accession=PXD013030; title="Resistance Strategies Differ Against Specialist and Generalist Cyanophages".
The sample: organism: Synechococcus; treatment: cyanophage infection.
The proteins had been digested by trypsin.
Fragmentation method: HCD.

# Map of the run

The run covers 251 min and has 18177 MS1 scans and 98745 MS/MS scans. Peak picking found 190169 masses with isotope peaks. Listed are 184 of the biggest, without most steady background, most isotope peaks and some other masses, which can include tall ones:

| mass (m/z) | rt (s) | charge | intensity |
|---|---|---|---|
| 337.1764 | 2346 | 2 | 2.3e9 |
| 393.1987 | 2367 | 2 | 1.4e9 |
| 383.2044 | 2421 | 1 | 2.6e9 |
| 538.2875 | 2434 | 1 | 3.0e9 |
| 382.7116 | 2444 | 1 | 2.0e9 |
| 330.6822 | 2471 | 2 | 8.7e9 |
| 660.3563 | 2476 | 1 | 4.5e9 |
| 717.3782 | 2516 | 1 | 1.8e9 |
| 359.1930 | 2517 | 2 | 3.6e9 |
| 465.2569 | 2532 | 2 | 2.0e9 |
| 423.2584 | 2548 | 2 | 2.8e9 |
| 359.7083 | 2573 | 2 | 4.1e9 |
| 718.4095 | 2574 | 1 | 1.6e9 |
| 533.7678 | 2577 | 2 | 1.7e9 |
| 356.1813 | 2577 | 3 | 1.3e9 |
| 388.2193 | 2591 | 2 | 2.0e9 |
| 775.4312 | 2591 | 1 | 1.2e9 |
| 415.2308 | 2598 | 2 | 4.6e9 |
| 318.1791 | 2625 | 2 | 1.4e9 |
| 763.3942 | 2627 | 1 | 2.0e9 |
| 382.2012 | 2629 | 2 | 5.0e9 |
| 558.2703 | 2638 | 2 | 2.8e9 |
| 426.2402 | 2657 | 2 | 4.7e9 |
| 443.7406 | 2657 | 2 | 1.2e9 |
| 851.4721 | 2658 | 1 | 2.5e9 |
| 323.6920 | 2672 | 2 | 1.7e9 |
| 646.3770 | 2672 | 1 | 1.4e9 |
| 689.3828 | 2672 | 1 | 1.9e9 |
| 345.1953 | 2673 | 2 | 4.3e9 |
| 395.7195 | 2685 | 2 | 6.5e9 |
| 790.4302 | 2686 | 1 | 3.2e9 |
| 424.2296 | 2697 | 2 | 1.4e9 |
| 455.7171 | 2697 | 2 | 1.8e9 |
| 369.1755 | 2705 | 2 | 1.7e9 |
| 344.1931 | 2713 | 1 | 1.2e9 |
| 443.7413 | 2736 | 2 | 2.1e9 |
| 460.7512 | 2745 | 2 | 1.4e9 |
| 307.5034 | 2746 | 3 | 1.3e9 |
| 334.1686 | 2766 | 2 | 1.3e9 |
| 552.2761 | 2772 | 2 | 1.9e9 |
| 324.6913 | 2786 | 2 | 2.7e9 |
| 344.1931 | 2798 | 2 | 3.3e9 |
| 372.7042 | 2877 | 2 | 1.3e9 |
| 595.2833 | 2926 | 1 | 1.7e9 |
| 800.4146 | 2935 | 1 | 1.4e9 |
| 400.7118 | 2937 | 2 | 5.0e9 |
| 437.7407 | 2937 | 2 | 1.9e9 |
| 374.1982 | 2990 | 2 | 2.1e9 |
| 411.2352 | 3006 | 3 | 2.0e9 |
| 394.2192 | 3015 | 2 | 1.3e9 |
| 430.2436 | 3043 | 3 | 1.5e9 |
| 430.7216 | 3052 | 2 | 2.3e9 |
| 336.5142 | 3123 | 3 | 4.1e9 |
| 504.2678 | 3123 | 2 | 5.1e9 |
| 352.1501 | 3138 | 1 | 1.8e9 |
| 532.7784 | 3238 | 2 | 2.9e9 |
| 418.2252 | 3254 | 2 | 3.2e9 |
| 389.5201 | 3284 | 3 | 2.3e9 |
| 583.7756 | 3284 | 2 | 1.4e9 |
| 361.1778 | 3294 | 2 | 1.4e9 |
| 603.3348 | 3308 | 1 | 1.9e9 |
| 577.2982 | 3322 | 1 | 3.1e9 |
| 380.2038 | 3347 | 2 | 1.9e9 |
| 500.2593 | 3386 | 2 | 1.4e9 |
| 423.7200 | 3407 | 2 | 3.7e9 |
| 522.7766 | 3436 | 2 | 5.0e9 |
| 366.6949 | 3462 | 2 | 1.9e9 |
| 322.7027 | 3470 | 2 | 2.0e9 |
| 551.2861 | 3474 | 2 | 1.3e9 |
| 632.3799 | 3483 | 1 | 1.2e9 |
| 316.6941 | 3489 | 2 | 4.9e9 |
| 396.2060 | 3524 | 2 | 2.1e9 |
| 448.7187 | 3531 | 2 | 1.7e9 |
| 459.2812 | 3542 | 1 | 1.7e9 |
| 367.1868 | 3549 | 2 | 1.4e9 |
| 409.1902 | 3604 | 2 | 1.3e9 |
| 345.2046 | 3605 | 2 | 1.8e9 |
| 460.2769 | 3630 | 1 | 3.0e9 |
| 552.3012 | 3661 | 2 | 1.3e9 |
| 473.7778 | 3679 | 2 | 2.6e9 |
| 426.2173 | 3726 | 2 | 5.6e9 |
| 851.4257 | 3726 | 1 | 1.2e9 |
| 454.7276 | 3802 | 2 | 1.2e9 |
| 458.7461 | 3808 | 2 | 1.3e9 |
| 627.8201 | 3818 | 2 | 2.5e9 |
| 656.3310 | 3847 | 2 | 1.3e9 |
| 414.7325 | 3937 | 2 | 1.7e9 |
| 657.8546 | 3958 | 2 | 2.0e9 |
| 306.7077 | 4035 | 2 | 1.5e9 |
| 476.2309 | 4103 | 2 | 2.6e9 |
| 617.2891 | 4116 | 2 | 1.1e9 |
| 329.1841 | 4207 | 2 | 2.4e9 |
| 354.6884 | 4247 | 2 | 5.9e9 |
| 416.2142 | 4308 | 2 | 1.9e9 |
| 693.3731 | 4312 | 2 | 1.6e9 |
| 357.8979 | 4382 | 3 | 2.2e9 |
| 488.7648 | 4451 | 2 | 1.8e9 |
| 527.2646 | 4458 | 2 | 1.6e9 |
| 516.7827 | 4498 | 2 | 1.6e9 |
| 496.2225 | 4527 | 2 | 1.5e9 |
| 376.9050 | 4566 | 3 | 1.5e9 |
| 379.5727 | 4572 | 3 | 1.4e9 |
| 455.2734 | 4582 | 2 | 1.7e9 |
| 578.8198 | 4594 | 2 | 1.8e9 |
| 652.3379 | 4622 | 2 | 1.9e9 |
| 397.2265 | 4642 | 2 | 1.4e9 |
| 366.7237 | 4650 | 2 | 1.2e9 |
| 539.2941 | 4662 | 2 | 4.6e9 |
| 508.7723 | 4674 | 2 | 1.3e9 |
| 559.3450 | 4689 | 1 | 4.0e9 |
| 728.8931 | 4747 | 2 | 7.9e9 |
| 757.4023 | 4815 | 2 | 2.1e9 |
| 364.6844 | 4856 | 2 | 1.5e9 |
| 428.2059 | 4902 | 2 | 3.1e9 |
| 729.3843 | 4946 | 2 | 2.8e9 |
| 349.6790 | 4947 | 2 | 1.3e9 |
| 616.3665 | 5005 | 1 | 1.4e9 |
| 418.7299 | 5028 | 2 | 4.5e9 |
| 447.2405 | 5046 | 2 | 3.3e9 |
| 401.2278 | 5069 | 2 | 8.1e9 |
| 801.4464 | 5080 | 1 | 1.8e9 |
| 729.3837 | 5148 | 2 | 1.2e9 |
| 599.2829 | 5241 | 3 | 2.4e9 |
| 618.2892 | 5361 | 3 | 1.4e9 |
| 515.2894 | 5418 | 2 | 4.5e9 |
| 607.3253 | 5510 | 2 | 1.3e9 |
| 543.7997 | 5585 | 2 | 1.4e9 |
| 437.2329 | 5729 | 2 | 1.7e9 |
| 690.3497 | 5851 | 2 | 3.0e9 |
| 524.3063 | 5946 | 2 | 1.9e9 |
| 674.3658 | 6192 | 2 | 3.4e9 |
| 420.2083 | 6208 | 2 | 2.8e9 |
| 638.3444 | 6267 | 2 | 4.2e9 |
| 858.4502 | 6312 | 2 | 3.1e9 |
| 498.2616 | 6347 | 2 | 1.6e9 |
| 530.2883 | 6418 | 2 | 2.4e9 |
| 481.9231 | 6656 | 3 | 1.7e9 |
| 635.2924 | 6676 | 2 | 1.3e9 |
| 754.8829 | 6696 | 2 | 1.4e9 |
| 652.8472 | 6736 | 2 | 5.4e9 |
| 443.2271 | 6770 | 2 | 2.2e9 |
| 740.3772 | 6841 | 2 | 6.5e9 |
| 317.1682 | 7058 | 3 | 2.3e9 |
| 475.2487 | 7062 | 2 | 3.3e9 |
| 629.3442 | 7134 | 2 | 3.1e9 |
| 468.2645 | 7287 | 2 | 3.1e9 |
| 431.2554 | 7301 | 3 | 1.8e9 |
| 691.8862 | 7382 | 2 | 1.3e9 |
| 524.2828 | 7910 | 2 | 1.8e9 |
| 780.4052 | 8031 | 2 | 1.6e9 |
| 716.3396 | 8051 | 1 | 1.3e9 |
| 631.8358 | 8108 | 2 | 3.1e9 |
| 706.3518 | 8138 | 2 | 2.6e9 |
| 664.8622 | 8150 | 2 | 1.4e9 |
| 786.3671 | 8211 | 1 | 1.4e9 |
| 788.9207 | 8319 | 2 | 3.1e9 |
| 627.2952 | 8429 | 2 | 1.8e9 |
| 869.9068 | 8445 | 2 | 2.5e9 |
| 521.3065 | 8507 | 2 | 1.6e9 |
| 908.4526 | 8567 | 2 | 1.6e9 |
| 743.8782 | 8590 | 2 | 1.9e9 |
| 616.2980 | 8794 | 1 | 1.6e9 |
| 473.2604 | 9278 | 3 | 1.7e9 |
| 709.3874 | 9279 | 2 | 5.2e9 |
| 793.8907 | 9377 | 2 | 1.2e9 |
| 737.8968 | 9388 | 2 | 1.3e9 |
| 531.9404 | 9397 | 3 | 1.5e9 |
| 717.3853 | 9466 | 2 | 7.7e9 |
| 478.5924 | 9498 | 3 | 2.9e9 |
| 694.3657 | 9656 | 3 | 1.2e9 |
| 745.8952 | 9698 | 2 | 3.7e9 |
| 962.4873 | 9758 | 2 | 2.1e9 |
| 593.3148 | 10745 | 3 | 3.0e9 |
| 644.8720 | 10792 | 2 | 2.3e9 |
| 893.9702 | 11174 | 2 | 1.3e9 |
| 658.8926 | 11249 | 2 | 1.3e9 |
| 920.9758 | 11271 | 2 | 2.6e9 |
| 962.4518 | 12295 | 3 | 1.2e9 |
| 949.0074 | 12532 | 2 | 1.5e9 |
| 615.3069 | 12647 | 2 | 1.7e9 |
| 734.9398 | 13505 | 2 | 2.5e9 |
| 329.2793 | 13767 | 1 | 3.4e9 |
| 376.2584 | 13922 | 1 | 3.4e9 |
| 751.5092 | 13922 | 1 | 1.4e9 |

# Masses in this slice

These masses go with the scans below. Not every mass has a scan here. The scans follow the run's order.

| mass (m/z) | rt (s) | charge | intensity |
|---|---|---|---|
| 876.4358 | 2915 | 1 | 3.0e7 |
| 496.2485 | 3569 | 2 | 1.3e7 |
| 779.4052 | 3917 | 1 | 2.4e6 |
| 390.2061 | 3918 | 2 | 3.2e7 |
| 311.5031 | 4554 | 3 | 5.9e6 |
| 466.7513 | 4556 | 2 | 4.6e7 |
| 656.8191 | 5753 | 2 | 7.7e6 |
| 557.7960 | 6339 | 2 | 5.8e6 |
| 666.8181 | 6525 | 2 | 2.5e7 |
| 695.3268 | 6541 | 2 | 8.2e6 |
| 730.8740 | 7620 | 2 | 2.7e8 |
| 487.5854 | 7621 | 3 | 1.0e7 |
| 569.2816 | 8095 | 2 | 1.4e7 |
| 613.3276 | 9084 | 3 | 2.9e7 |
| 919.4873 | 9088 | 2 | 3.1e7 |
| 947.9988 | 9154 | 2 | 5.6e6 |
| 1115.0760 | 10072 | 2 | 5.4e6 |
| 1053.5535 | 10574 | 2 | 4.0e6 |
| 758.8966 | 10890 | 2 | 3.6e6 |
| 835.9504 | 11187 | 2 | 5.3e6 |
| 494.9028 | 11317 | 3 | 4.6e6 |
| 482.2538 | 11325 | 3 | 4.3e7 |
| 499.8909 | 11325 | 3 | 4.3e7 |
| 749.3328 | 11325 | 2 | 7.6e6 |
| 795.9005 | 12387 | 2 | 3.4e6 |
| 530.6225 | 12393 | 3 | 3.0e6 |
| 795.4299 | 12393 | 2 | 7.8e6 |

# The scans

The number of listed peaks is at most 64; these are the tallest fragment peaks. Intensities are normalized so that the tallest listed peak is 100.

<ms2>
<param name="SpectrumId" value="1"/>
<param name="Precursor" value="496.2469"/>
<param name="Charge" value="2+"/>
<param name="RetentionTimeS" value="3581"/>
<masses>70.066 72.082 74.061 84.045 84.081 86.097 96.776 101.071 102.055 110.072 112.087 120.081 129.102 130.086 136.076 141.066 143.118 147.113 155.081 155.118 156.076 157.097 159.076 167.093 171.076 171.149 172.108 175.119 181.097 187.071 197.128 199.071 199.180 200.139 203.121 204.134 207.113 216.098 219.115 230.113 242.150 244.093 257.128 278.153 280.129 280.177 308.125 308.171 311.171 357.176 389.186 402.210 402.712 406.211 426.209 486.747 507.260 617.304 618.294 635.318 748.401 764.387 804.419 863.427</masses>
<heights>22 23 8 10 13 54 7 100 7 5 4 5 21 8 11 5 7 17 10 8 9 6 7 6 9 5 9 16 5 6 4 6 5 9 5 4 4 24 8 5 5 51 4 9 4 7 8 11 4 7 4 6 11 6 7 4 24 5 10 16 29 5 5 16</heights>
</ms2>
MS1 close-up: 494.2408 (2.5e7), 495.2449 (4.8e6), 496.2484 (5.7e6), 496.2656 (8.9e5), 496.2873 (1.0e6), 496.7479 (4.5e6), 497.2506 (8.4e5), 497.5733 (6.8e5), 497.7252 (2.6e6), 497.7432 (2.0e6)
Annotation:
ion	m/z
y1 +K	147.11
y2 +M	278.15
y3 +Q	406.21
y4 +T	507.26
y5 +Q	635.32
y6 +L	748.40
y7 +D	863.43
b2 +(cam)-AD	244.09
b3 +L	357.18
y1-H2O	129.10
y1-NH3	130.09
y3-NH3	389.19
y5-H2O	617.30
y5-NH3	618.29
a1	101.07
a2	216.10
int QT	230.11
int LQ	242.15
imm(T)	74.06
imm(Q-NH3)	84.05
imm(K-NH3)	84.08
imm(L/I)	86.10
Match: (cam)-ADLQTQMK
Conf.: 0.85
Other possibilities: something else - 0.15

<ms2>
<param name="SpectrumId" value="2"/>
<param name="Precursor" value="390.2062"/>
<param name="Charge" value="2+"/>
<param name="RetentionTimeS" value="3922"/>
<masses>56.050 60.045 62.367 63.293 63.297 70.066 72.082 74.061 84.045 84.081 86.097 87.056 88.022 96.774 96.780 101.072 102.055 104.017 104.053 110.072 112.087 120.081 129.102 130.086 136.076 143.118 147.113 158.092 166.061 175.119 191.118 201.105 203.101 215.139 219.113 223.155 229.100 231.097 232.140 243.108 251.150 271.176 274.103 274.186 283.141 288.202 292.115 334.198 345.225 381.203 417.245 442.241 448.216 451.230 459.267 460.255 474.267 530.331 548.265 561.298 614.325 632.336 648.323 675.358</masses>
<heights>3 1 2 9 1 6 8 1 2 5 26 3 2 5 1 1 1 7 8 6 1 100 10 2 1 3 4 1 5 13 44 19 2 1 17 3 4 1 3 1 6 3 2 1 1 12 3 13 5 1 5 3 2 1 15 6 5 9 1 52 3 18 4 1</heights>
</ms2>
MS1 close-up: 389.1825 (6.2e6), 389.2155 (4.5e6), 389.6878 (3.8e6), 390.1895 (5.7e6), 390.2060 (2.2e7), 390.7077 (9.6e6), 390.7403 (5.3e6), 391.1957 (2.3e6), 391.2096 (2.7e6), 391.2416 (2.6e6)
Annotation:
ion	m/z
y1 +R	175.12
y2 +L	288.20
y3 +E	417.25
y4 +G	474.27
y5 +S	561.30
y6 +A	632.34
b2 +FA	219.11
y1-NH3	158.09
y2-NH3	271.18
y6-H2O	614.33
a2	191.12
parent-H2O^2	381.20
int SGE	274.10
imm(S)	60.05
imm(E-H2O)	84.05
imm(L/I)	86.10
imm(E)	102.06
imm(R-NH3)	112.09
imm(F)	120.08
Match: FASGELR
Conf.: 0.99
Other possibilities: none in contention

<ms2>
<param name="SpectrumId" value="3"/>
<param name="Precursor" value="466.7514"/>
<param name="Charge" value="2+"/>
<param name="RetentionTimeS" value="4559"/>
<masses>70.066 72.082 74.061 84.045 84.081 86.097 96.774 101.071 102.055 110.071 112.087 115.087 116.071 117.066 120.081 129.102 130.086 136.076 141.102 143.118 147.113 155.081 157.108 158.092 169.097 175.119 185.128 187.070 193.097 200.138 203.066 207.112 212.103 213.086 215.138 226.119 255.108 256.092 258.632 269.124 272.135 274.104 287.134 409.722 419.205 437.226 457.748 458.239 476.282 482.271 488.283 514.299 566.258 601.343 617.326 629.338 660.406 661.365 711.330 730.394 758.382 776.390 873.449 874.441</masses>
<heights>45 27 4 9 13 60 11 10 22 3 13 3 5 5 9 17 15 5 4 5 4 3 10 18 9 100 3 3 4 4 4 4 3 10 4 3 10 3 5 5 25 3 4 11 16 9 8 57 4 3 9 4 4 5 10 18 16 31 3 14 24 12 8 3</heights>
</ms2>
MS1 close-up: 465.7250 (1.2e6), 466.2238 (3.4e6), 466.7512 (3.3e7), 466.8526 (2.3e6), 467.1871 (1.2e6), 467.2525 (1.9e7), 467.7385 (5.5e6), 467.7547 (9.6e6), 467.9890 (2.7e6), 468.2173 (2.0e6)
Annotation:
ion	m/z
y1 +R	175.12
y4 +PLE	514.30
y5 +F	661.37
y6 +D	776.39
b2 +RD	272.14
b3 +F	419.21
b4^2 +P	258.63
b5 +L	629.34
b6 +E	758.38
y1-H2O	157.11
y1-NH3	158.09
y2-NH3	287.13
b2-NH3	255.11
a5	601.34
parent-H2O^2	457.75
parent-NH3^2	458.24
imm(P)	70.07
imm(E-H2O)	84.05
imm(L/I)	86.10
imm(E)	102.06
imm(R-NH3)	112.09
imm(F)	120.08
Match: RDFPLER
Conf.: 0.99
Other possibilities: none in contention

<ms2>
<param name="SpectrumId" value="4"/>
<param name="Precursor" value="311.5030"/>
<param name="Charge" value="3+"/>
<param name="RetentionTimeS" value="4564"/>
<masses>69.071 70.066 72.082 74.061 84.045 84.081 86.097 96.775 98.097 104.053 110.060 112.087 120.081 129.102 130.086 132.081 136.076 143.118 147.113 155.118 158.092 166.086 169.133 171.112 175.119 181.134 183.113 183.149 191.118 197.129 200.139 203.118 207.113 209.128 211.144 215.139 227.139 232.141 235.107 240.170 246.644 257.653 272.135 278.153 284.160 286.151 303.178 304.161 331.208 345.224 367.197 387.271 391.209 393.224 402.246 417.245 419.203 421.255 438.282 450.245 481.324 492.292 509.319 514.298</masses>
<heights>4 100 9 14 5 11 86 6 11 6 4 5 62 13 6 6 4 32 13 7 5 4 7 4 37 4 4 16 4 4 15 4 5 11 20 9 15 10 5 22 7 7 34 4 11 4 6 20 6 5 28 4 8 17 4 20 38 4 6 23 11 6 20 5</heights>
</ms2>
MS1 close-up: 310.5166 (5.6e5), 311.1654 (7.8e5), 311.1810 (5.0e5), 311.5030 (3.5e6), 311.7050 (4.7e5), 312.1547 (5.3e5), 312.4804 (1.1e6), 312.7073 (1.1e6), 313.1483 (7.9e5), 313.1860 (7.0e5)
The same neutral mass as scan 3, in a different charge state and at about the same time. Recurring here: scan 3's b2, b3, y1 and y4.
Annotation:
ion	m/z
y1 +R	175.12
y2 +E	304.16
y3 +L	417.25
y3^2	209.13
y4 +P	514.30
y4^2	257.65
b2 +RD	272.14
b3 +F	419.20
y1-NH3	158.09
y2-H2O	286.15
a3	391.21
int PL-CO	183.15
int PL	211.14
imm(P)	70.07
imm(E-H2O)	84.05
imm(L/I)	86.10
imm(R-NH3)	112.09
imm(F)	120.08
Match: RDFPLER
Conf.: 0.95
Other possibilities: none in contention

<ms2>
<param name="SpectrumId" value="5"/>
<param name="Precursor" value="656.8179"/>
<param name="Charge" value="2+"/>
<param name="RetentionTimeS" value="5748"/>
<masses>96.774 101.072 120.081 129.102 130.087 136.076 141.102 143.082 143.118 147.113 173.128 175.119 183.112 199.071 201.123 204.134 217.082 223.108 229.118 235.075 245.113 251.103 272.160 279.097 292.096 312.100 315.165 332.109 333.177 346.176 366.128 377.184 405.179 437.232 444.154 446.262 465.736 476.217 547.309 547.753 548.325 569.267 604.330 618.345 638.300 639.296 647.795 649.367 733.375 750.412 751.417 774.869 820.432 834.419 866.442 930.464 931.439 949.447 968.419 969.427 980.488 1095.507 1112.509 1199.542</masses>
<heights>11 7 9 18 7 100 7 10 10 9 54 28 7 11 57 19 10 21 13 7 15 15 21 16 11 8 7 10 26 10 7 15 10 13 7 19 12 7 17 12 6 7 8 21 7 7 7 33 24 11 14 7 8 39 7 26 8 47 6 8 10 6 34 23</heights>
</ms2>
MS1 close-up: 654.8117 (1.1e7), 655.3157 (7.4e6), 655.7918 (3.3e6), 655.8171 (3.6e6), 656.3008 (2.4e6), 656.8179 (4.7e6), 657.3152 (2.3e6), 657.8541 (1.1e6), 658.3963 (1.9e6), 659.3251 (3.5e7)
Annotation:
ion	m/z
y1 +K	147.11
y2 +E(cam)	333.18
y3 +I	446.26
y4 +T	547.31
y5 +A	618.35
y6 +D	733.38
y7 +T	834.42
y8 +D	949.45
y9 +Y	1112.51
y10 +S	1199.54
b2 +LS	201.12
y1-H2O	129.10
y1-NH3	130.09
y2-H2O	315.17
y8-H2O	931.44
y9-H2O^2	547.75
b2-H2O	183.11
b3-H2O	346.18
a2	173.13
int DT-H2O	199.07
int DT	217.08
int SY-CO	223.11
int SY	251.10
int YD	279.10
int DTD	332.11
int SYD	366.13
imm(Y)	136.08
Match: LSYDTDATIE(cam)K
Conf.: 0.75
Other possibilities: something else - 0.25

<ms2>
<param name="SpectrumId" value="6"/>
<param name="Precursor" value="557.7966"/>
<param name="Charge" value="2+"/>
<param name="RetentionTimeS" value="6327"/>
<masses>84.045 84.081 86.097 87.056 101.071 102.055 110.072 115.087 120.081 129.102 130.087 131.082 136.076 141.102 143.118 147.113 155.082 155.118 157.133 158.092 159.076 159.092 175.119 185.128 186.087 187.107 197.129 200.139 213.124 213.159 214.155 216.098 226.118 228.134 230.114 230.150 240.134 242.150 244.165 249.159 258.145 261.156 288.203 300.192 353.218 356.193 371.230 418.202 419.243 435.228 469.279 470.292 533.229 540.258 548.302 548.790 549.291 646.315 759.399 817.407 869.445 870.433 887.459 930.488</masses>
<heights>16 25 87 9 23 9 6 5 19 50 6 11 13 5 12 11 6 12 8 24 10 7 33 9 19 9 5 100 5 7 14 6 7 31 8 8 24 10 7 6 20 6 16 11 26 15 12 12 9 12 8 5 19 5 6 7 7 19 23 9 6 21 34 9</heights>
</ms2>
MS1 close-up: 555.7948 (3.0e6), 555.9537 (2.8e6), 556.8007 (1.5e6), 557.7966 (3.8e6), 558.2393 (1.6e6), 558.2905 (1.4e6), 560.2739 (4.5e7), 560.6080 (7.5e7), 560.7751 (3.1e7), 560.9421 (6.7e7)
Annotation:
ion	m/z
y1 +R	175.12
y3 +QD	418.20
y4 +D	533.23
y5 +I	646.32
y6 +L	759.40
y7 +Q	887.46
b2 +(cam)-GI	228.13
b3 +Q	356.19
b4 +L	469.28
y1-NH3	158.09
y7-H2O	869.45
y7-NH3	870.43
y7-H2O^2	435.23
a1	87.06
a2	200.14
parent-H2O^2	548.79
int IQ-CO	214.16
int IQ	242.15
imm(Q-NH3)	84.05
imm(L/I)	86.10
imm(Q)	101.07
parent-H2O^2 isotope	549.29
Match: (cam)-GIQLIDQDR
Conf.: 0.70
Other possibilities: something else - 0.30

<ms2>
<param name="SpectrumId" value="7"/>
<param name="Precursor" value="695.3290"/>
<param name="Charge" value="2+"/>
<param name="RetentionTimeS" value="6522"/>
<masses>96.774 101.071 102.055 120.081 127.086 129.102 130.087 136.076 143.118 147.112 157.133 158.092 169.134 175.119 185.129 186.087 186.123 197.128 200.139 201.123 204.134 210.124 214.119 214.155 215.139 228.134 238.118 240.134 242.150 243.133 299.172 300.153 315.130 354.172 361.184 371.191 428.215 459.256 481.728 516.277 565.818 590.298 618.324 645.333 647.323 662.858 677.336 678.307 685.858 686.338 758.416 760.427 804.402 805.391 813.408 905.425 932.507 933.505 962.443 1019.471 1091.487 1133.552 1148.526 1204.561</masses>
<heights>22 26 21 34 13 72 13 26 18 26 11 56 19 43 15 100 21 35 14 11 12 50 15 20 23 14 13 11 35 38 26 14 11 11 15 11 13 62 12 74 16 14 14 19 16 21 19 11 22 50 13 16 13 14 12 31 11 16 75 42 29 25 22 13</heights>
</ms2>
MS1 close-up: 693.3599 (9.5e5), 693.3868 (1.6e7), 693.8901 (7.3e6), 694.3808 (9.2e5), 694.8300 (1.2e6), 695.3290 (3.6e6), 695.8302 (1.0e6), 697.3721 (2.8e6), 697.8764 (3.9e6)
Annotation:
ion	m/z
y1 +K	147.11
y5	459.26
y6 +M	590.30
y9 +PSM	905.43
y10 +G	962.44
y10^2	481.73
y11 +E	1091.49
y12 +L	1204.56
b2 +(cam)-GA	186.09
b3 +L	299.17
b4 +E	428.22
y1-H2O	129.10
y1-NH3	130.09
a2	158.09
int LEG	300.15
int ALEG	371.19
imm(E)	102.06
Match: (cam)-GALEGPSMMPGGTK
Conf.: 0.35
Other possibilities: something else - 0.65

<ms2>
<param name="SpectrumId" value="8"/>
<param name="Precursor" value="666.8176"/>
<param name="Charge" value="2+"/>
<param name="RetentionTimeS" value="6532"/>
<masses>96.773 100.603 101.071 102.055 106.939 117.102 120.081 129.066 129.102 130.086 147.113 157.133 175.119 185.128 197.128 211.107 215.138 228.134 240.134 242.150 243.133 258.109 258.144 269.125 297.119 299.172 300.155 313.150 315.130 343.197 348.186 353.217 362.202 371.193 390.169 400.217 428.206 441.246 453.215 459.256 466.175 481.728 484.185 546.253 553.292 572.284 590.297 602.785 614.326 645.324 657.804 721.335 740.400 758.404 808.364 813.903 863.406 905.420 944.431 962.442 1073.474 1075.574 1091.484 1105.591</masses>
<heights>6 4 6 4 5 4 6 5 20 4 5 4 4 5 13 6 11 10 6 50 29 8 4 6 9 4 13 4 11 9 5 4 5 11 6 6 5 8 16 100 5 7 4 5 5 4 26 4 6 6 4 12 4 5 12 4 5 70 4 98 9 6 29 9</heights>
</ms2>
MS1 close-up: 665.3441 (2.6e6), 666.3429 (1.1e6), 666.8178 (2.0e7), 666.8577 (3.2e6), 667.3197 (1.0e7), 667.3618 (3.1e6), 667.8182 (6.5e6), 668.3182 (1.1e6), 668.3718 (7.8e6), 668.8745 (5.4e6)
Annotation:
ion	m/z
y1 +K	147.11
y4 +GGT	362.20
y5 +P	459.26
y6 +M	590.30
y7 +M	721.34
y8 +S	808.36
y9 +P	905.42
y9^2	453.22
y10 +G	962.44
y10^2	481.73
y11 +E	1091.48
y12^2 +L	602.79
b2 +GA	129.07
b3 +L	242.15
b4 +E	371.19
y1-H2O	129.10
y1-NH3	130.09
y5-H2O	441.25
y6-H2O	572.28
y10-H2O	944.43
y11-H2O	1073.47
a2	101.07
a4	343.20
int AL-CO	157.13
int AL	185.13
int LE-CO	215.14
int LE	243.13
int LEG	300.16
int PGGT	313.15
imm(E)	102.06
Match: GALEGPSMMPGGTK
Conf.: 0.99
Other possibilities: none in contention

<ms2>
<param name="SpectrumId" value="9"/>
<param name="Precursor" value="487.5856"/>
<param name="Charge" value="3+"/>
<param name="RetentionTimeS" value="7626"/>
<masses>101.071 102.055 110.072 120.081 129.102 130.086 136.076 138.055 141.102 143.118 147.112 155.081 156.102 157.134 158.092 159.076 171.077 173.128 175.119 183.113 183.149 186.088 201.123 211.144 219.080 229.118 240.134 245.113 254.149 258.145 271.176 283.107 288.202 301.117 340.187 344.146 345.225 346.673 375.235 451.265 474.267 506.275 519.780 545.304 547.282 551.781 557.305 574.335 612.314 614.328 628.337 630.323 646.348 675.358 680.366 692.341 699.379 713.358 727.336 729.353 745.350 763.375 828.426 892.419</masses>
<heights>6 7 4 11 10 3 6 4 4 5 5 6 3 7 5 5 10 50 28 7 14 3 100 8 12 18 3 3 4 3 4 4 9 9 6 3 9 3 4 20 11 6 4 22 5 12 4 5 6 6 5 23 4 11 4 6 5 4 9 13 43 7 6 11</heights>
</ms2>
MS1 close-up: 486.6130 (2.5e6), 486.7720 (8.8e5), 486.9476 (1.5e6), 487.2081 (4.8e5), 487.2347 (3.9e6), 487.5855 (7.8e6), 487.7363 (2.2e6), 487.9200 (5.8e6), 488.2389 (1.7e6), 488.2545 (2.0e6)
Annotation:
ion	m/z
y1 +R	175.12
y3 +AV	345.23
y4 +E	474.27
y5 +A	545.30
y6 +M(ox)	692.34
y6^2	346.67
y7 +A	763.38
y8 +E	892.42
y10^2 +PL	551.78
b2 +SL	201.12
b3 +G	258.15
y1-NH3	158.09
y6-CH4SO	628.34
y7-CH4SO	699.38
y8-CH4SO	828.43
y10-CH4SO^2	519.78
b2-H2O	183.11
b3-H2O	240.13
b7-H2O	680.37
a2	173.13
int GT	159.08
int PL-CO	183.15
int PL	211.14
int AM(ox)	219.08
int PLE	340.19
imm(E)	102.06
Match: SLGTPLEAM(ox)AEAVR
Conf.: 0.99
Other possibilities: none in contention

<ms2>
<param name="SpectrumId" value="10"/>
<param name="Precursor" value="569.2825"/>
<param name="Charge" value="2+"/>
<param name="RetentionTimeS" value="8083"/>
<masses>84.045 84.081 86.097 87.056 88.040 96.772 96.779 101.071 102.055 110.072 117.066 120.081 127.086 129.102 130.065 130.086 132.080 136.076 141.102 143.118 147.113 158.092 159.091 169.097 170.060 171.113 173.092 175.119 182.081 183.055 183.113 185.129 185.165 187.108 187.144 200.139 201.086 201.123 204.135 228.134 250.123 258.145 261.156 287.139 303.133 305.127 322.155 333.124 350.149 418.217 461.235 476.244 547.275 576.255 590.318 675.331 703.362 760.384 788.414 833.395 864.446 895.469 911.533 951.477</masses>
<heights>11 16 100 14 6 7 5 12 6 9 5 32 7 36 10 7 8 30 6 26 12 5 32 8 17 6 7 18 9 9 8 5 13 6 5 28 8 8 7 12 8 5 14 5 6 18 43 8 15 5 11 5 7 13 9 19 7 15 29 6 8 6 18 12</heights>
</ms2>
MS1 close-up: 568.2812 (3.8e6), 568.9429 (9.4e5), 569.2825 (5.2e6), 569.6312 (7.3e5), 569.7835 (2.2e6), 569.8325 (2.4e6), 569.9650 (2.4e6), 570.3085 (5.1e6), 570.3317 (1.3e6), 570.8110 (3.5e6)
Annotation:
ion	m/z
y1 +K	147.11
y2 +N	261.16
y4 +AE	461.24
y6 +VD	675.33
y7 +L	788.41
y8 +Y	951.48
y8^2	476.24
b2 +WY	350.15
y1-H2O	129.10
y1-NH3	130.09
a2	322.16
imm(E-H2O)	84.05
imm(K-NH3)	84.08
imm(L/I)	86.10
imm(N)	87.06
imm(D)	88.04
imm(E)	102.06
imm(Y)	136.08
imm(W)	159.09
Match: WYLVDAENK
Conf.: 0.99
Other possibilities: none in contention

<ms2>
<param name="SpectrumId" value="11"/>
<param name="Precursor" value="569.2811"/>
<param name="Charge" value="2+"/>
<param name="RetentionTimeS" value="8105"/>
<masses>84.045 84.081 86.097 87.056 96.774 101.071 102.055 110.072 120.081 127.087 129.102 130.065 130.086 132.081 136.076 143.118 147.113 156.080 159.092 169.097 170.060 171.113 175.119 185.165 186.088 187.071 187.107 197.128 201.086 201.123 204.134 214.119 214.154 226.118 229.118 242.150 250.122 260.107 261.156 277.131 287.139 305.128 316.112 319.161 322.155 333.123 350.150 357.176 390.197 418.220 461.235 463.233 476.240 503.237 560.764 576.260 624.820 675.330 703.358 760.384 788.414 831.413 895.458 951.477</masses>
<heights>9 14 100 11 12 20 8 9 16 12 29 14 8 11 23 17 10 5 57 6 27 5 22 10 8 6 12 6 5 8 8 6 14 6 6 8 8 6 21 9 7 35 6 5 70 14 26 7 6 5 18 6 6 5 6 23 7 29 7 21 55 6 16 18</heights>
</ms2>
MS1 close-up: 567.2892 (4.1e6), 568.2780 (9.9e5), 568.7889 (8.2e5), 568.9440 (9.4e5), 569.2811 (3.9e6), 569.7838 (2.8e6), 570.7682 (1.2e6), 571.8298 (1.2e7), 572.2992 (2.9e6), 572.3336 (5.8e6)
The same precursor as scan 10 and at about the same time. Recurring here: that scan's b2, y1, y2, y4, y6, y7, y8 and y8^2.
Annotation:
ion	m/z
y1 +K	147.11
y2 +N	261.16
y3 +E	390.20
y4 +A	461.24
y5 +D	576.26
y6 +V	675.33
y7 +L	788.41
y8 +Y	951.48
y8^2	476.24
b2 +WY	350.15
b3 +L	463.23
y1-H2O	129.10
y1-NH3	130.09
a2	322.16
parent-NH3^2	560.76
int DA	187.07
int AE	201.09
int DAE	316.11
imm(E-H2O)	84.05
imm(K-NH3)	84.08
imm(L/I)	86.10
imm(N)	87.06
imm(E)	102.06
imm(Y)	136.08
imm(W)	159.09
Match: WYLVDAENK
Conf.: 0.99
Other possibilities: none in contention

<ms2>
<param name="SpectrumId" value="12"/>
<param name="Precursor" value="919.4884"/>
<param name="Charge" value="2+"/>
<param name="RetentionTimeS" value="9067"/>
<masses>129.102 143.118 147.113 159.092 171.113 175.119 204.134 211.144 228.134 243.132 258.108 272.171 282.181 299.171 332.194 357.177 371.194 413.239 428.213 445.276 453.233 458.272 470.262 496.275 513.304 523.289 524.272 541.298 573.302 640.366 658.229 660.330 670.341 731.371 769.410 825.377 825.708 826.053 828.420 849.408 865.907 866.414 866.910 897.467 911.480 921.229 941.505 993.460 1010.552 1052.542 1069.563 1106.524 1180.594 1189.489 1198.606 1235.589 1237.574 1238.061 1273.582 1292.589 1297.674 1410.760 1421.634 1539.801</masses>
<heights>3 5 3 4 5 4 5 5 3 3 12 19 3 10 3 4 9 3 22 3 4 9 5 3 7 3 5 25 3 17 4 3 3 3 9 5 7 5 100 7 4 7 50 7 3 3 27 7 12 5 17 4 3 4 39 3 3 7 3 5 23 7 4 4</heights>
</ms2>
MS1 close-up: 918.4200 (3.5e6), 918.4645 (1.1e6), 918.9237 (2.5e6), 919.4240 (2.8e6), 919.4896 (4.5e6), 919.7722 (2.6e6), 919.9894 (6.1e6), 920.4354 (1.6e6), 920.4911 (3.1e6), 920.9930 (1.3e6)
Annotation:
ion	m/z
y1 +R	175.12
y2 +P	272.17
y4 +SV	458.27
y5 +D	573.30
y6 +S	660.33
y7 +A	731.37
y8 +P	828.42
y9 +L	941.51
y10 +Q	1069.56
y11 +E	1198.61
y12 +V	1297.67
y13 +L	1410.76
y14 +E	1539.80
b2 +AV	171.11
b3 +Q	299.17
b4 +E	428.21
b5 +L	541.30
b6 +V	640.37
b7 +E	769.41
b8 +Q	897.47
b9 +L	1010.55
y10-NH3	1052.54
y11-H2O	1180.59
b5-H2O	523.29
b5-NH3	524.27
a2	143.12
a5	513.30
int LP	211.14
int VQ	228.13
int EL	243.13
int QE	258.11
int LPA	282.18
int VQE	357.18
int QEL	371.19
int VQEL	470.26
Match: AVQELVEQLPASDSVPR
Conf.: 0.99
Other possibilities: none in contention

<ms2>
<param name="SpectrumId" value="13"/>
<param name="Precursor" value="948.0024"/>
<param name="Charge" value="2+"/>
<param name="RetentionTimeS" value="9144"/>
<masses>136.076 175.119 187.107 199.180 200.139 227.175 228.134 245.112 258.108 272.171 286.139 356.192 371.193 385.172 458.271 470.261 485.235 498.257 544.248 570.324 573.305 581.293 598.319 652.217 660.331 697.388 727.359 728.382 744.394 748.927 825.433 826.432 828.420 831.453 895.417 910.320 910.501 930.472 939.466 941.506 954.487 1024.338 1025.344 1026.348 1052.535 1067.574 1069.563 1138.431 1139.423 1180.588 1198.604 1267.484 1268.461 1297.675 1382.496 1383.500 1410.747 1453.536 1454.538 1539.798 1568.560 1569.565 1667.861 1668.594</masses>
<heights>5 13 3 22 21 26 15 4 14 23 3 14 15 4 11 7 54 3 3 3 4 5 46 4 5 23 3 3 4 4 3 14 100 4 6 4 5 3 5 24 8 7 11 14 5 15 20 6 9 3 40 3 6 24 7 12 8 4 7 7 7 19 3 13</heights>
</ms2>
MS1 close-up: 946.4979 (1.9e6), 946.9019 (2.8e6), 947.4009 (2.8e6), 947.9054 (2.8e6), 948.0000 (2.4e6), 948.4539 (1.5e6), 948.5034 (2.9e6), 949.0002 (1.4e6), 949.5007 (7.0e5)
Against scan 12, the neutral mass is about 57.03 Da heavier. Shared peaks include scan 12's y6, y8, y9, y10, y11, y12, y13 and y14. Moved by the same mass: scan 12's b2 to 228.13, b3 to 356.19, b4 to 485.24, b5 to 598.32, b6 to 697.39.
Annotation:
ion	m/z
y1 +R	175.12
y2 +P	272.17
y4 +SV	458.27
y5 +D	573.31
y6 +S	660.33
y8 +PA	828.42
y9 +L	941.51
y10 +Q	1069.56
y11 +E	1198.60
y12 +V	1297.68
y13 +L	1410.75
y14 +E	1539.80
y15 +Q	1667.86
b2 +(cam)-AV	228.13
b3 +Q	356.19
b4 +E	485.24
b5 +L	598.32
b6 +V	697.39
b7 +E	826.43
b8 +Q	954.49
b9 +L	1067.57
y10-NH3	1052.54
y11-H2O	1180.59
y15-H2O^2	825.43
b5-NH3	581.29
a2	200.14
a5	570.32
int SV	187.11
int QE	258.11
int QEL	371.19
int VQEL	470.26
Match: (cam)-AVQELVEQLPASDSVPR
Conf.: 0.75
Other possibilities: something else - 0.25

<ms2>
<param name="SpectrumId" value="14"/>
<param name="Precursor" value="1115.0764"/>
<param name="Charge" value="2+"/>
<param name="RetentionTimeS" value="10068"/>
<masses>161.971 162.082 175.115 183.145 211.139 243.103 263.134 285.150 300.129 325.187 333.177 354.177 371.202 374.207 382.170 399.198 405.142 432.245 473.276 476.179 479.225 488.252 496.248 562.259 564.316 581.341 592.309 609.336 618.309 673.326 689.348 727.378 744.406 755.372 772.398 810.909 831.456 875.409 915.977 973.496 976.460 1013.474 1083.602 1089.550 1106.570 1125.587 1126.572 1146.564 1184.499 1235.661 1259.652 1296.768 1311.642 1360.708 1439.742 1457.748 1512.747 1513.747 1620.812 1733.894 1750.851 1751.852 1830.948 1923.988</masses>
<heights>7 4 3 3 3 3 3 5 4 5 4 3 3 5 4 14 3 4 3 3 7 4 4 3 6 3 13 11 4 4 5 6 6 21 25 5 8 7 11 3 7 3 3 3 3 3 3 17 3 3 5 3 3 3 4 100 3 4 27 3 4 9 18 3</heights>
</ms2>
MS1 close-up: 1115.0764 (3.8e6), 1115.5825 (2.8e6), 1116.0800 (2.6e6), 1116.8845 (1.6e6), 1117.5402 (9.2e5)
Annotation:
ion	m/z
y3 +ADK	333.18
y4 +V	432.25
y6 +GE	618.31
y7 +A	689.35
y9 +GE	875.41
y10 +T	976.46
y11 +L	1089.55
y12 +G	1146.56
y13 +L	1259.65
y15 +PT	1457.75
y16 +Y	1620.81
y16^2	810.91
y17 +I	1733.89
y18 +P	1830.95
y18^2	915.98
b4	399.20
b5 +P	496.25
b6 +I	609.34
b7 +Y	772.40
y15-H2O	1439.74
b4-NH3	382.17
b5-NH3	479.23
b6-NH3	592.31
b7-NH3	755.37
a4	371.20
a6	581.34
a7	744.41
parent-NH3^2	1106.57
int GQN	300.13
int NPI	325.19
int PIY	374.21
int NPIY	488.25
Match: VGQNPIYPTLGLTGEAGEVADK
Conf.: 0.99
Other possibilities: none in contention

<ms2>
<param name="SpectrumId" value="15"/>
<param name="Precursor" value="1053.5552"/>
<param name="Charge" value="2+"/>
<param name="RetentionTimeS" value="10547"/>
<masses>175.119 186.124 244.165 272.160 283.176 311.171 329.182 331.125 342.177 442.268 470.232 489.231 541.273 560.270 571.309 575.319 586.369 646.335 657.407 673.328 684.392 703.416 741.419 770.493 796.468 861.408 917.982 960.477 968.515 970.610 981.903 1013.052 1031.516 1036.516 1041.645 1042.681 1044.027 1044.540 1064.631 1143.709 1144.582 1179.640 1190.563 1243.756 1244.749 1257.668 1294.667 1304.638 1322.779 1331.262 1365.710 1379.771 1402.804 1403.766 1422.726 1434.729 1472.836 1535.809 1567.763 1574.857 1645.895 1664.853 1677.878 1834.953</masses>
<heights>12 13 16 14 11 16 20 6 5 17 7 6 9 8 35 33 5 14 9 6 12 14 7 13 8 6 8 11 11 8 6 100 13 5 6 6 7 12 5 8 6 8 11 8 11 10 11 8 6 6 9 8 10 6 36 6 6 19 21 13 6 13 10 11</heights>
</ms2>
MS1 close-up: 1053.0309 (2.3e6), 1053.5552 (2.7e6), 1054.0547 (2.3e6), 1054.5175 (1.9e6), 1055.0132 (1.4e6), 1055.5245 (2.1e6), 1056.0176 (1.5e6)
Annotation:
ion	m/z
y2 +PK	244.17
y5 +PFS	575.32
y6 +K	703.42
y10	1179.64
y11 +D	1294.67
y12 +A	1365.71
y13 +G	1422.73
y14 +L	1535.81
y15 +E	1664.85
y17 +GL	1834.95
y17^2	917.98
y18^2 +T	968.52
b2 +(cam)-IT	272.16
b3 +G	329.18
b4 +L	442.27
b5 +E	571.31
b6 +L	684.39
b7 +G	741.42
b12	1304.64
b3-H2O	311.17
Match: (cam)-ITGLELGADDYVVKPFSPK
Conf.: 0.85
Other possibilities: something else - 0.15

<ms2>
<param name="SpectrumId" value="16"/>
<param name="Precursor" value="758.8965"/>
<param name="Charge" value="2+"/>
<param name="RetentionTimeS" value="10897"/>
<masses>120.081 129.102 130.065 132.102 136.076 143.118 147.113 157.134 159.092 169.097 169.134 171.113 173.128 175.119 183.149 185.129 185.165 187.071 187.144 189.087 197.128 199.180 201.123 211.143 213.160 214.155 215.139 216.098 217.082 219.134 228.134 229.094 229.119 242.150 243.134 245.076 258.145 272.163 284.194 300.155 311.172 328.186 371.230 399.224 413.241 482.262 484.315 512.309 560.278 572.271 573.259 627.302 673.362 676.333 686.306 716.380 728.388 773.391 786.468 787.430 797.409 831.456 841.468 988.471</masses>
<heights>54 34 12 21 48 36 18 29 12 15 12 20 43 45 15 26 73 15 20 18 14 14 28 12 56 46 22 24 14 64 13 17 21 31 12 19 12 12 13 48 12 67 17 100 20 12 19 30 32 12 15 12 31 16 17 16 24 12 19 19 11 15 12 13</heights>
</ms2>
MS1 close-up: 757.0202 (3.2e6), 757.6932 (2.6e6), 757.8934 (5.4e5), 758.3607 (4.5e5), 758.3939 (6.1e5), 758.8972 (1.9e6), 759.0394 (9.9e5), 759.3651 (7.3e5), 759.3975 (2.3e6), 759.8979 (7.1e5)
Annotation:
ion	m/z
y1 +I	132.10
y2 +S	219.13
b2 +VL	213.16
b3 +D	328.19
b4 +A	399.22
b5 +I	512.31
b7 +TD	728.39
b8 +L	841.47
y2-H2O	201.12
a2	185.17
a4	371.23
a5	484.32
int LDA	300.16
int LDAI	413.24
Match: VLDAITDLQNNTSI
Conf.: 0.99
Other possibilities: none in contention

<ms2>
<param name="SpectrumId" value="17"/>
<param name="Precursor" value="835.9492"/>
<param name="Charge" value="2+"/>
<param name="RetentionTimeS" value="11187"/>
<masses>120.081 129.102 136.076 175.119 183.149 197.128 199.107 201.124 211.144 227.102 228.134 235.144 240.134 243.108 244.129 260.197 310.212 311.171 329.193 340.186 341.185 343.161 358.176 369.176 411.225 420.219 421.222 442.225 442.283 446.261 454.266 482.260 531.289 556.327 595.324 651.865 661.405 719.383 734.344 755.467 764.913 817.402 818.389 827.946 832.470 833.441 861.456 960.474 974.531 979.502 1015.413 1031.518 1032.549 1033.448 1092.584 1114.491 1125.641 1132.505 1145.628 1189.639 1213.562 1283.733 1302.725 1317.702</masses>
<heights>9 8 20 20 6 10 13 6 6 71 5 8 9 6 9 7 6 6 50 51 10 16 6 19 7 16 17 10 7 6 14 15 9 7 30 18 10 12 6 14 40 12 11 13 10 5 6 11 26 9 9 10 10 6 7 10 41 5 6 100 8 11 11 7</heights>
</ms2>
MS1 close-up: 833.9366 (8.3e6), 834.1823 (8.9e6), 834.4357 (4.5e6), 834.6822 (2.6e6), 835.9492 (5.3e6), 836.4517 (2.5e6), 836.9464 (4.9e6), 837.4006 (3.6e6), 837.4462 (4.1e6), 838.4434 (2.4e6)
Annotation:
ion	m/z
y1 +R	175.12
y3 +PG	329.19
y6 +YNI	719.38
y7 +L	832.47
y8 +M(ox)	979.50
y9 +L	1092.58
y10 +P	1189.64
y10^2	595.32
y11 +L	1302.73
y11^2	651.87
y13^2 +PE	764.91
b3 +AAP	240.13
b4 +E	369.18
b5 +L	482.26
y10-CH4SO	1125.64
a5	454.27
int LP-CO	183.15
int PE-CO	199.11
int LP	211.14
int PE	227.10
int NI	228.13
int PEL	340.19
int PLM(ox)	358.18
int APEL	411.23
imm(Y)	136.08
Match: AAPELPLM(ox)LYNIPGR
Conf.: 0.99
Other possibilities: none in contention

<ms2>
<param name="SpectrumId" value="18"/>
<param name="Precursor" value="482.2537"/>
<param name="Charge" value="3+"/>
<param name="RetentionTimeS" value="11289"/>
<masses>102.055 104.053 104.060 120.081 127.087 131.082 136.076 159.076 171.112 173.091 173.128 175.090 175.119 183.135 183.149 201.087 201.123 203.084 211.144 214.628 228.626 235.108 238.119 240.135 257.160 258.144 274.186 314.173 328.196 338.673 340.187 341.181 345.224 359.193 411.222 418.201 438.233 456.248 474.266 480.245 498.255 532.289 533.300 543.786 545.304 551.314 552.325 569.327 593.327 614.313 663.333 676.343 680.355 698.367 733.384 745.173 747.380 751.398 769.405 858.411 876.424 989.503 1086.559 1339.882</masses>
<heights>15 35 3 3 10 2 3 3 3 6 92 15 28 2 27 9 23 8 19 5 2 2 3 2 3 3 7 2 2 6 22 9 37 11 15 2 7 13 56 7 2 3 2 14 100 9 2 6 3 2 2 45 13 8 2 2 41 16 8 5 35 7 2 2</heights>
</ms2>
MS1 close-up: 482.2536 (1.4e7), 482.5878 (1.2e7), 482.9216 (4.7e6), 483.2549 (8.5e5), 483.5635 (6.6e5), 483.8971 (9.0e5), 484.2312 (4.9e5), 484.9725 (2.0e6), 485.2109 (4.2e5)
Compared with scan 9, this peptide measures about 16.00 Da lighter. Recurring here: scan 9's b2, b3, y1, y3, y4 and y5. Shifted by that mass, divided by the ion's charge: that scan's y6 to 676.34, y6^2 to 338.67, y7 to 747.38, y8 to 876.42, y10^2 to 543.79.
Annotation:
ion	m/z
y1 +R	175.12
y2 +V	274.19
y3 +A	345.22
y4 +E	474.27
y5 +A	545.30
y6 +M	676.34
y6^2	338.67
y7 +A	747.38
y8 +E	876.42
y9 +L	989.50
y10 +P	1086.56
y10^2	543.79
b2 +SL	201.12
b3 +G	258.14
b4 +T	359.19
b5 +P	456.25
b6 +L	569.33
b7 +E	698.37
b8 +A	769.41
y2-NH3	257.16
y3-NH3	328.20
y8-H2O	858.41
b3-H2O	240.14
b4-H2O	341.18
b5-H2O	438.23
b6-H2O	551.31
b7-H2O	680.36
b8-H2O	751.40
a2	173.13
int GT-CO	131.08
int GT	159.08
int LG	171.11
int EA-CO	173.09
int AM-CO	175.09
int PL-CO	183.15
int EA	201.09
int AM	203.08
int PL	211.14
int LEA	314.17
int PLE	340.19
int PLEA	411.22
imm(E)	102.06
imm(M)	104.05
Match: SLGTPLEAMAEAVR
Conf.: 0.99
Other possibilities: none in contention

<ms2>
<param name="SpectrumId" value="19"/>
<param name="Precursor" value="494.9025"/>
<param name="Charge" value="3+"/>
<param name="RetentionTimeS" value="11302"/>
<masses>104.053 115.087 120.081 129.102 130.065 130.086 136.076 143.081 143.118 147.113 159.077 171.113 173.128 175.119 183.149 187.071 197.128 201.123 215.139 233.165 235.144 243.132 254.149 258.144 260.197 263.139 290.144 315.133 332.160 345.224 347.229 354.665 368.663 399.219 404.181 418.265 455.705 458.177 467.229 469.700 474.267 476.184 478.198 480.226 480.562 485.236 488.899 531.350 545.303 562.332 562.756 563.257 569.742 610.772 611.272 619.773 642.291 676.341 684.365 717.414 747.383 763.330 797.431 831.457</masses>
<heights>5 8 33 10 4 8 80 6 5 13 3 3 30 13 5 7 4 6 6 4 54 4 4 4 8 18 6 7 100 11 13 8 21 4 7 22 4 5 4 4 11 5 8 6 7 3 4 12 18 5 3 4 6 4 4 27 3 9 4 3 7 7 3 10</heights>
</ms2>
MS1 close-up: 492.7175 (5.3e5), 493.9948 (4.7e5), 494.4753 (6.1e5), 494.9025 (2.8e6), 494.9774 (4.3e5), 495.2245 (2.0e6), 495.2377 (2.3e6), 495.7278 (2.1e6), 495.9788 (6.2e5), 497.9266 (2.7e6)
Against scan 18, the neutral mass is about 37.95 Da heavier. Shared peaks include scan 18's b2, b3, y1, y3, y4, y5, y6 and y7. Moved by the same mass, divided by the ion's charge: that scan's y10^2 to 562.76.
Annotation:
ion	m/z
y1 +R	175.12
y3 +AV	345.22
y4 +E	474.27
y5 +A	545.30
y6 +M	676.34
y7 +A	747.38
y10^2 +PLE(ca)	562.76
b2 +SL	201.12
b3 +G	258.14
a2	173.13
parent-H2O^3	488.90
imm(M)	104.05
y10^2 isotope	563.26
Match: SLGTPLEAMAEAVR plus a calcium ion in place of two protons (+37.947 Da), site not determined
Conf.: 0.75
Other possibilities: something else - 0.25

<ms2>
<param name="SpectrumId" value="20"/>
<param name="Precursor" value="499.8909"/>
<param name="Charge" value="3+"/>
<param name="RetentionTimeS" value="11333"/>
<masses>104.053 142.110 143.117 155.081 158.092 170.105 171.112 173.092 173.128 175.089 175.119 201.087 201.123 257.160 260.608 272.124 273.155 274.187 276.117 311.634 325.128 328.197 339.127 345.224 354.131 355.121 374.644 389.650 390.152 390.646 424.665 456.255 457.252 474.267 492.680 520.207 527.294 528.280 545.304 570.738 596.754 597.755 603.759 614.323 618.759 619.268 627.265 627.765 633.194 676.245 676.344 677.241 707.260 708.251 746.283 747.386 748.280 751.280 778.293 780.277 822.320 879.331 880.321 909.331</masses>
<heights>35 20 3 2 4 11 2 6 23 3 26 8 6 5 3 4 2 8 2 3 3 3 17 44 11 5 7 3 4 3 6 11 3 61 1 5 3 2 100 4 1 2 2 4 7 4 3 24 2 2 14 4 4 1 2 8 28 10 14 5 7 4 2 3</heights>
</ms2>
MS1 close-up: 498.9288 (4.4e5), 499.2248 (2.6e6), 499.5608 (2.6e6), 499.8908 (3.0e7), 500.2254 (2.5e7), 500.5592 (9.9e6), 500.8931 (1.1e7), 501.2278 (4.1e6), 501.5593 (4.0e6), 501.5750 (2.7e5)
Compared with scan 18, the neutral mass is about 52.91 Da heavier. Recurring here: that scan's b2, y1, y2, y3, y4, y5, y6 and y7. Moved by the same mass: that scan's b7 to 751.28, b8 to 822.32.
Annotation:
ion	m/z
y1 +R	175.12
y2 +V	274.19
y3 +A	345.22
y4 +E	474.27
y5 +A	545.30
y5^2	273.16
y6 +M	676.34
y7 +A	747.39
b2 +SL	201.12
b7	751.28
b8 +A	822.32
y1-NH3	158.09
y2-NH3	257.16
y3-NH3	328.20
y4-H2O	456.26
y5-H2O	527.29
y5-NH3	528.28
a2	173.13
int LG-CO	143.12
int LG	171.11
int AE-CO	173.09
int AE	201.09
int AEA	272.12
imm(M)	104.05
Match: SLGTPLEAMAEAVR plus an iron(III) ion in place of three protons (+52.911 Da), site not determined
Conf.: 0.90
Other possibilities: none in contention

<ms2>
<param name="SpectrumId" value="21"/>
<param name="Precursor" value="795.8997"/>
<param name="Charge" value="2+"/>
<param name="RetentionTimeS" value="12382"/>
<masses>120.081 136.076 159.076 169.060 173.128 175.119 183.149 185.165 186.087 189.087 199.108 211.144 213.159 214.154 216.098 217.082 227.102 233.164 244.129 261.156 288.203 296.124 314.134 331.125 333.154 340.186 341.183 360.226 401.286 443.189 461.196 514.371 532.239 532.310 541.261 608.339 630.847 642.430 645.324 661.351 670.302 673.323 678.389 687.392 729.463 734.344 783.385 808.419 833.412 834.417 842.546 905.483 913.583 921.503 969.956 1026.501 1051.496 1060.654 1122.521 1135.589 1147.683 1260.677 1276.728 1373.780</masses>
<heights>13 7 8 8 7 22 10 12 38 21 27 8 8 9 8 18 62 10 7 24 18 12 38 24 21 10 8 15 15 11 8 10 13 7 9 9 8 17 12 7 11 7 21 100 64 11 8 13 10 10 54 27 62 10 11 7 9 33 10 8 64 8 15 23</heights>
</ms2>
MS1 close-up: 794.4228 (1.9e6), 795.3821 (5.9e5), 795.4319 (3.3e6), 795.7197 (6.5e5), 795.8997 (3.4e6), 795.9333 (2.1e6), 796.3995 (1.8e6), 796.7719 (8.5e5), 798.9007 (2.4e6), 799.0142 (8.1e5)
Annotation:
ion	m/z
y2 +KN	261.16
y3 +V	360.23
y5 +TA	532.31
y6 +E	661.35
y7 +F	808.42
y8 +L	921.50
y11 +PLE	1260.68
y11^2	630.85
b2 +TG	159.08
b3 +G	216.10
b4 +D	331.13
b6 +PL	541.26
b7 +E	670.30
b8 +L	783.39
y2-NH3	244.13
imm(F)	120.08
Match: TGGDPLELFETAVKN
Conf.: 0.90
Other possibilities: none in contention

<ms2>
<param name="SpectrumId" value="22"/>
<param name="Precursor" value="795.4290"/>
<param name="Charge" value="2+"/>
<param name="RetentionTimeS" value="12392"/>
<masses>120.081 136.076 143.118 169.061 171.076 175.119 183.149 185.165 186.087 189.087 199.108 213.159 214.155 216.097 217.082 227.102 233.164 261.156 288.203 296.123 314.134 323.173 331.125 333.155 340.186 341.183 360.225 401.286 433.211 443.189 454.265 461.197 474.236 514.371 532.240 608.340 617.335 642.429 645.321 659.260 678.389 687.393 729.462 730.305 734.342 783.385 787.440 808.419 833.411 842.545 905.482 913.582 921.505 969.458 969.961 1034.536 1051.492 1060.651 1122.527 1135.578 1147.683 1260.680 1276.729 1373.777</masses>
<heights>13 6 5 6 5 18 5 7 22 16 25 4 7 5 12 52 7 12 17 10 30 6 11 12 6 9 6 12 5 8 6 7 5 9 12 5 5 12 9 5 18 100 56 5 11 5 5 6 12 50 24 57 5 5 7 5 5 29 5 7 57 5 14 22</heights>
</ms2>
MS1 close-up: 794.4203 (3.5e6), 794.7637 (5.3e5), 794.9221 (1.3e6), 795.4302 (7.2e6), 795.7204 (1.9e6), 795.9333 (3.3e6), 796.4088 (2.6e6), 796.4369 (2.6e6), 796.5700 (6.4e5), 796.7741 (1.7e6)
Annotation:
ion	m/z
y1 +R	175.12
y2 +L	288.20
y3 +I	401.29
y4 +L	514.37
y5 +Q	642.43
y6 +S	729.46
y7 +L	842.55
y8 +A	913.58
y9 +F	1060.65
y10 +S	1147.68
y11 +E	1276.73
y12 +P	1373.78
y12^2	687.39
b2 +SE	217.08
b3 +P	314.13
y12-H2O^2	678.39
b3-H2O	296.12
b7-H2O	730.31
a2	189.09
int EP-CO	199.11
int SQ	216.10
int EP	227.10
int PESFA	532.24
int PESFAL	645.32
imm(F)	120.08
Match: SEPESFALSQLILR
Conf.: 0.99
Other possibilities: none in contention

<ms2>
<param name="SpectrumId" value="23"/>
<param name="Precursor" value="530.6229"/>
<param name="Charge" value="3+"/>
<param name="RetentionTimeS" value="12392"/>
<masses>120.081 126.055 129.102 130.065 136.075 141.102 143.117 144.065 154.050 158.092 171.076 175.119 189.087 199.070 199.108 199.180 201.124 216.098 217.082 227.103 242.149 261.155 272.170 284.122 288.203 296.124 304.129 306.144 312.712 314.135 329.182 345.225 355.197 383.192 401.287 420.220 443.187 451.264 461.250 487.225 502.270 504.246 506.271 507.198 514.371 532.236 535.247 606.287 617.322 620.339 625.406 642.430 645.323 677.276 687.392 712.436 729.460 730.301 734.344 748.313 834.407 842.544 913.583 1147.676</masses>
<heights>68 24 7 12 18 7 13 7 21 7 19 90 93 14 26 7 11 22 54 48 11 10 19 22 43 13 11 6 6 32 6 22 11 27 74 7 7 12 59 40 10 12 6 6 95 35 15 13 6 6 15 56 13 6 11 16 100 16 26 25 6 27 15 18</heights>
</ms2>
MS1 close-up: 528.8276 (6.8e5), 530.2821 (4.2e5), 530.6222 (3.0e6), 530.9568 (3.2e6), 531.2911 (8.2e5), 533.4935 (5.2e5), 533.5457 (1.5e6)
The same neutral mass as scan 22, at another charge and at about the same time. Shared peaks include scan 22's y3, y4, y5, y6, y7, y8, y10 and y12^2.
Annotation:
ion	m/z
y1 +R	175.12
y2 +L	288.20
y3 +I	401.29
y4 +L	514.37
y5 +Q	642.43
y6 +S	729.46
y7 +L	842.54
y8 +A	913.58
y10 +SF	1147.68
y12^2 +PE	687.39
b2 +SE	217.08
b3 +P	314.14
b6 +ESF	677.28
b7 +A	748.31
y1-NH3	158.09
y5-NH3	625.41
y6-NH3	712.44
b2-H2O	199.07
b3-H2O	296.12
b7-H2O	730.30
a2	189.09
int EP-CO	199.11
int LS	201.12
int SQ	216.10
int EP	227.10
int QL	242.15
int SFA	306.14
int LSQ	329.18
int PESFA	532.24
int PESFAL	645.32
imm(F)	120.08
Match: SEPESFALSQLILR
Conf.: 0.99
Other possibilities: none in contention

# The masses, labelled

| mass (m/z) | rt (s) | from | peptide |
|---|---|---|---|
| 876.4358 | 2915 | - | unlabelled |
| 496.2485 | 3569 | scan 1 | (cam)-ADLQTQMK |
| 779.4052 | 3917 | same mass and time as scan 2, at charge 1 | FASGELR |
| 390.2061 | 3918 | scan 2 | FASGELR |
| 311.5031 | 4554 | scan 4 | RDFPLER |
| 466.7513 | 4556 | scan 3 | RDFPLER |
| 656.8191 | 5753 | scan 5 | LSYDTDATIE(cam)K (uncertain) |
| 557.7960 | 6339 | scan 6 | (cam)-GIQLIDQDR (uncertain) |
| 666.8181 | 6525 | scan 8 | GALEGPSMMPGGTK |
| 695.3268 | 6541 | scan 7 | (cam)-GALEGPSMMPGGTK (only a guess) |
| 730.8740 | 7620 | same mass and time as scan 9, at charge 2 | SLGTPLEAM(ox)AEAVR |
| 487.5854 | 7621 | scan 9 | SLGTPLEAM(ox)AEAVR |
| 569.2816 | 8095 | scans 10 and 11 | WYLVDAENK |
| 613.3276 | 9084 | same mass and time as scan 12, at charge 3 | AVQELVEQLPASDSVPR |
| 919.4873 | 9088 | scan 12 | AVQELVEQLPASDSVPR |
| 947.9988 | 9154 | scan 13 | (cam)-AVQELVEQLPASDSVPR (uncertain) |
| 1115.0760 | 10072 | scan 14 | VGQNPIYPTLGLTGEAGEVADK |
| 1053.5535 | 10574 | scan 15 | (cam)-ITGLELGADDYVVKPFSPK |
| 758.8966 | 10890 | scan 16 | VLDAITDLQNNTSI |
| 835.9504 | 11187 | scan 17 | AAPELPLM(ox)LYNIPGR |
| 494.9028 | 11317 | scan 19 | SLGTPLEAMAEAVR + a calcium ion in place of two protons (+37.947 Da) (site open) (uncertain) |
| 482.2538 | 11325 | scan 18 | SLGTPLEAMAEAVR |
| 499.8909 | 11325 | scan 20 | SLGTPLEAMAEAVR, carrying an iron(III) ion in place of three protons (+52.911 Da) at an undetermined site |
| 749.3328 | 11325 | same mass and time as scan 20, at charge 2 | SLGTPLEAMAEAVR, carrying an iron(III) ion in place of three protons (+52.911 Da) at an undetermined site |
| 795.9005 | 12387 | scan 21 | TGGDPLELFETAVKN |
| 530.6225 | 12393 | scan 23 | SEPESFALSQLILR |
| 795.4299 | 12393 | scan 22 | SEPESFALSQLILR |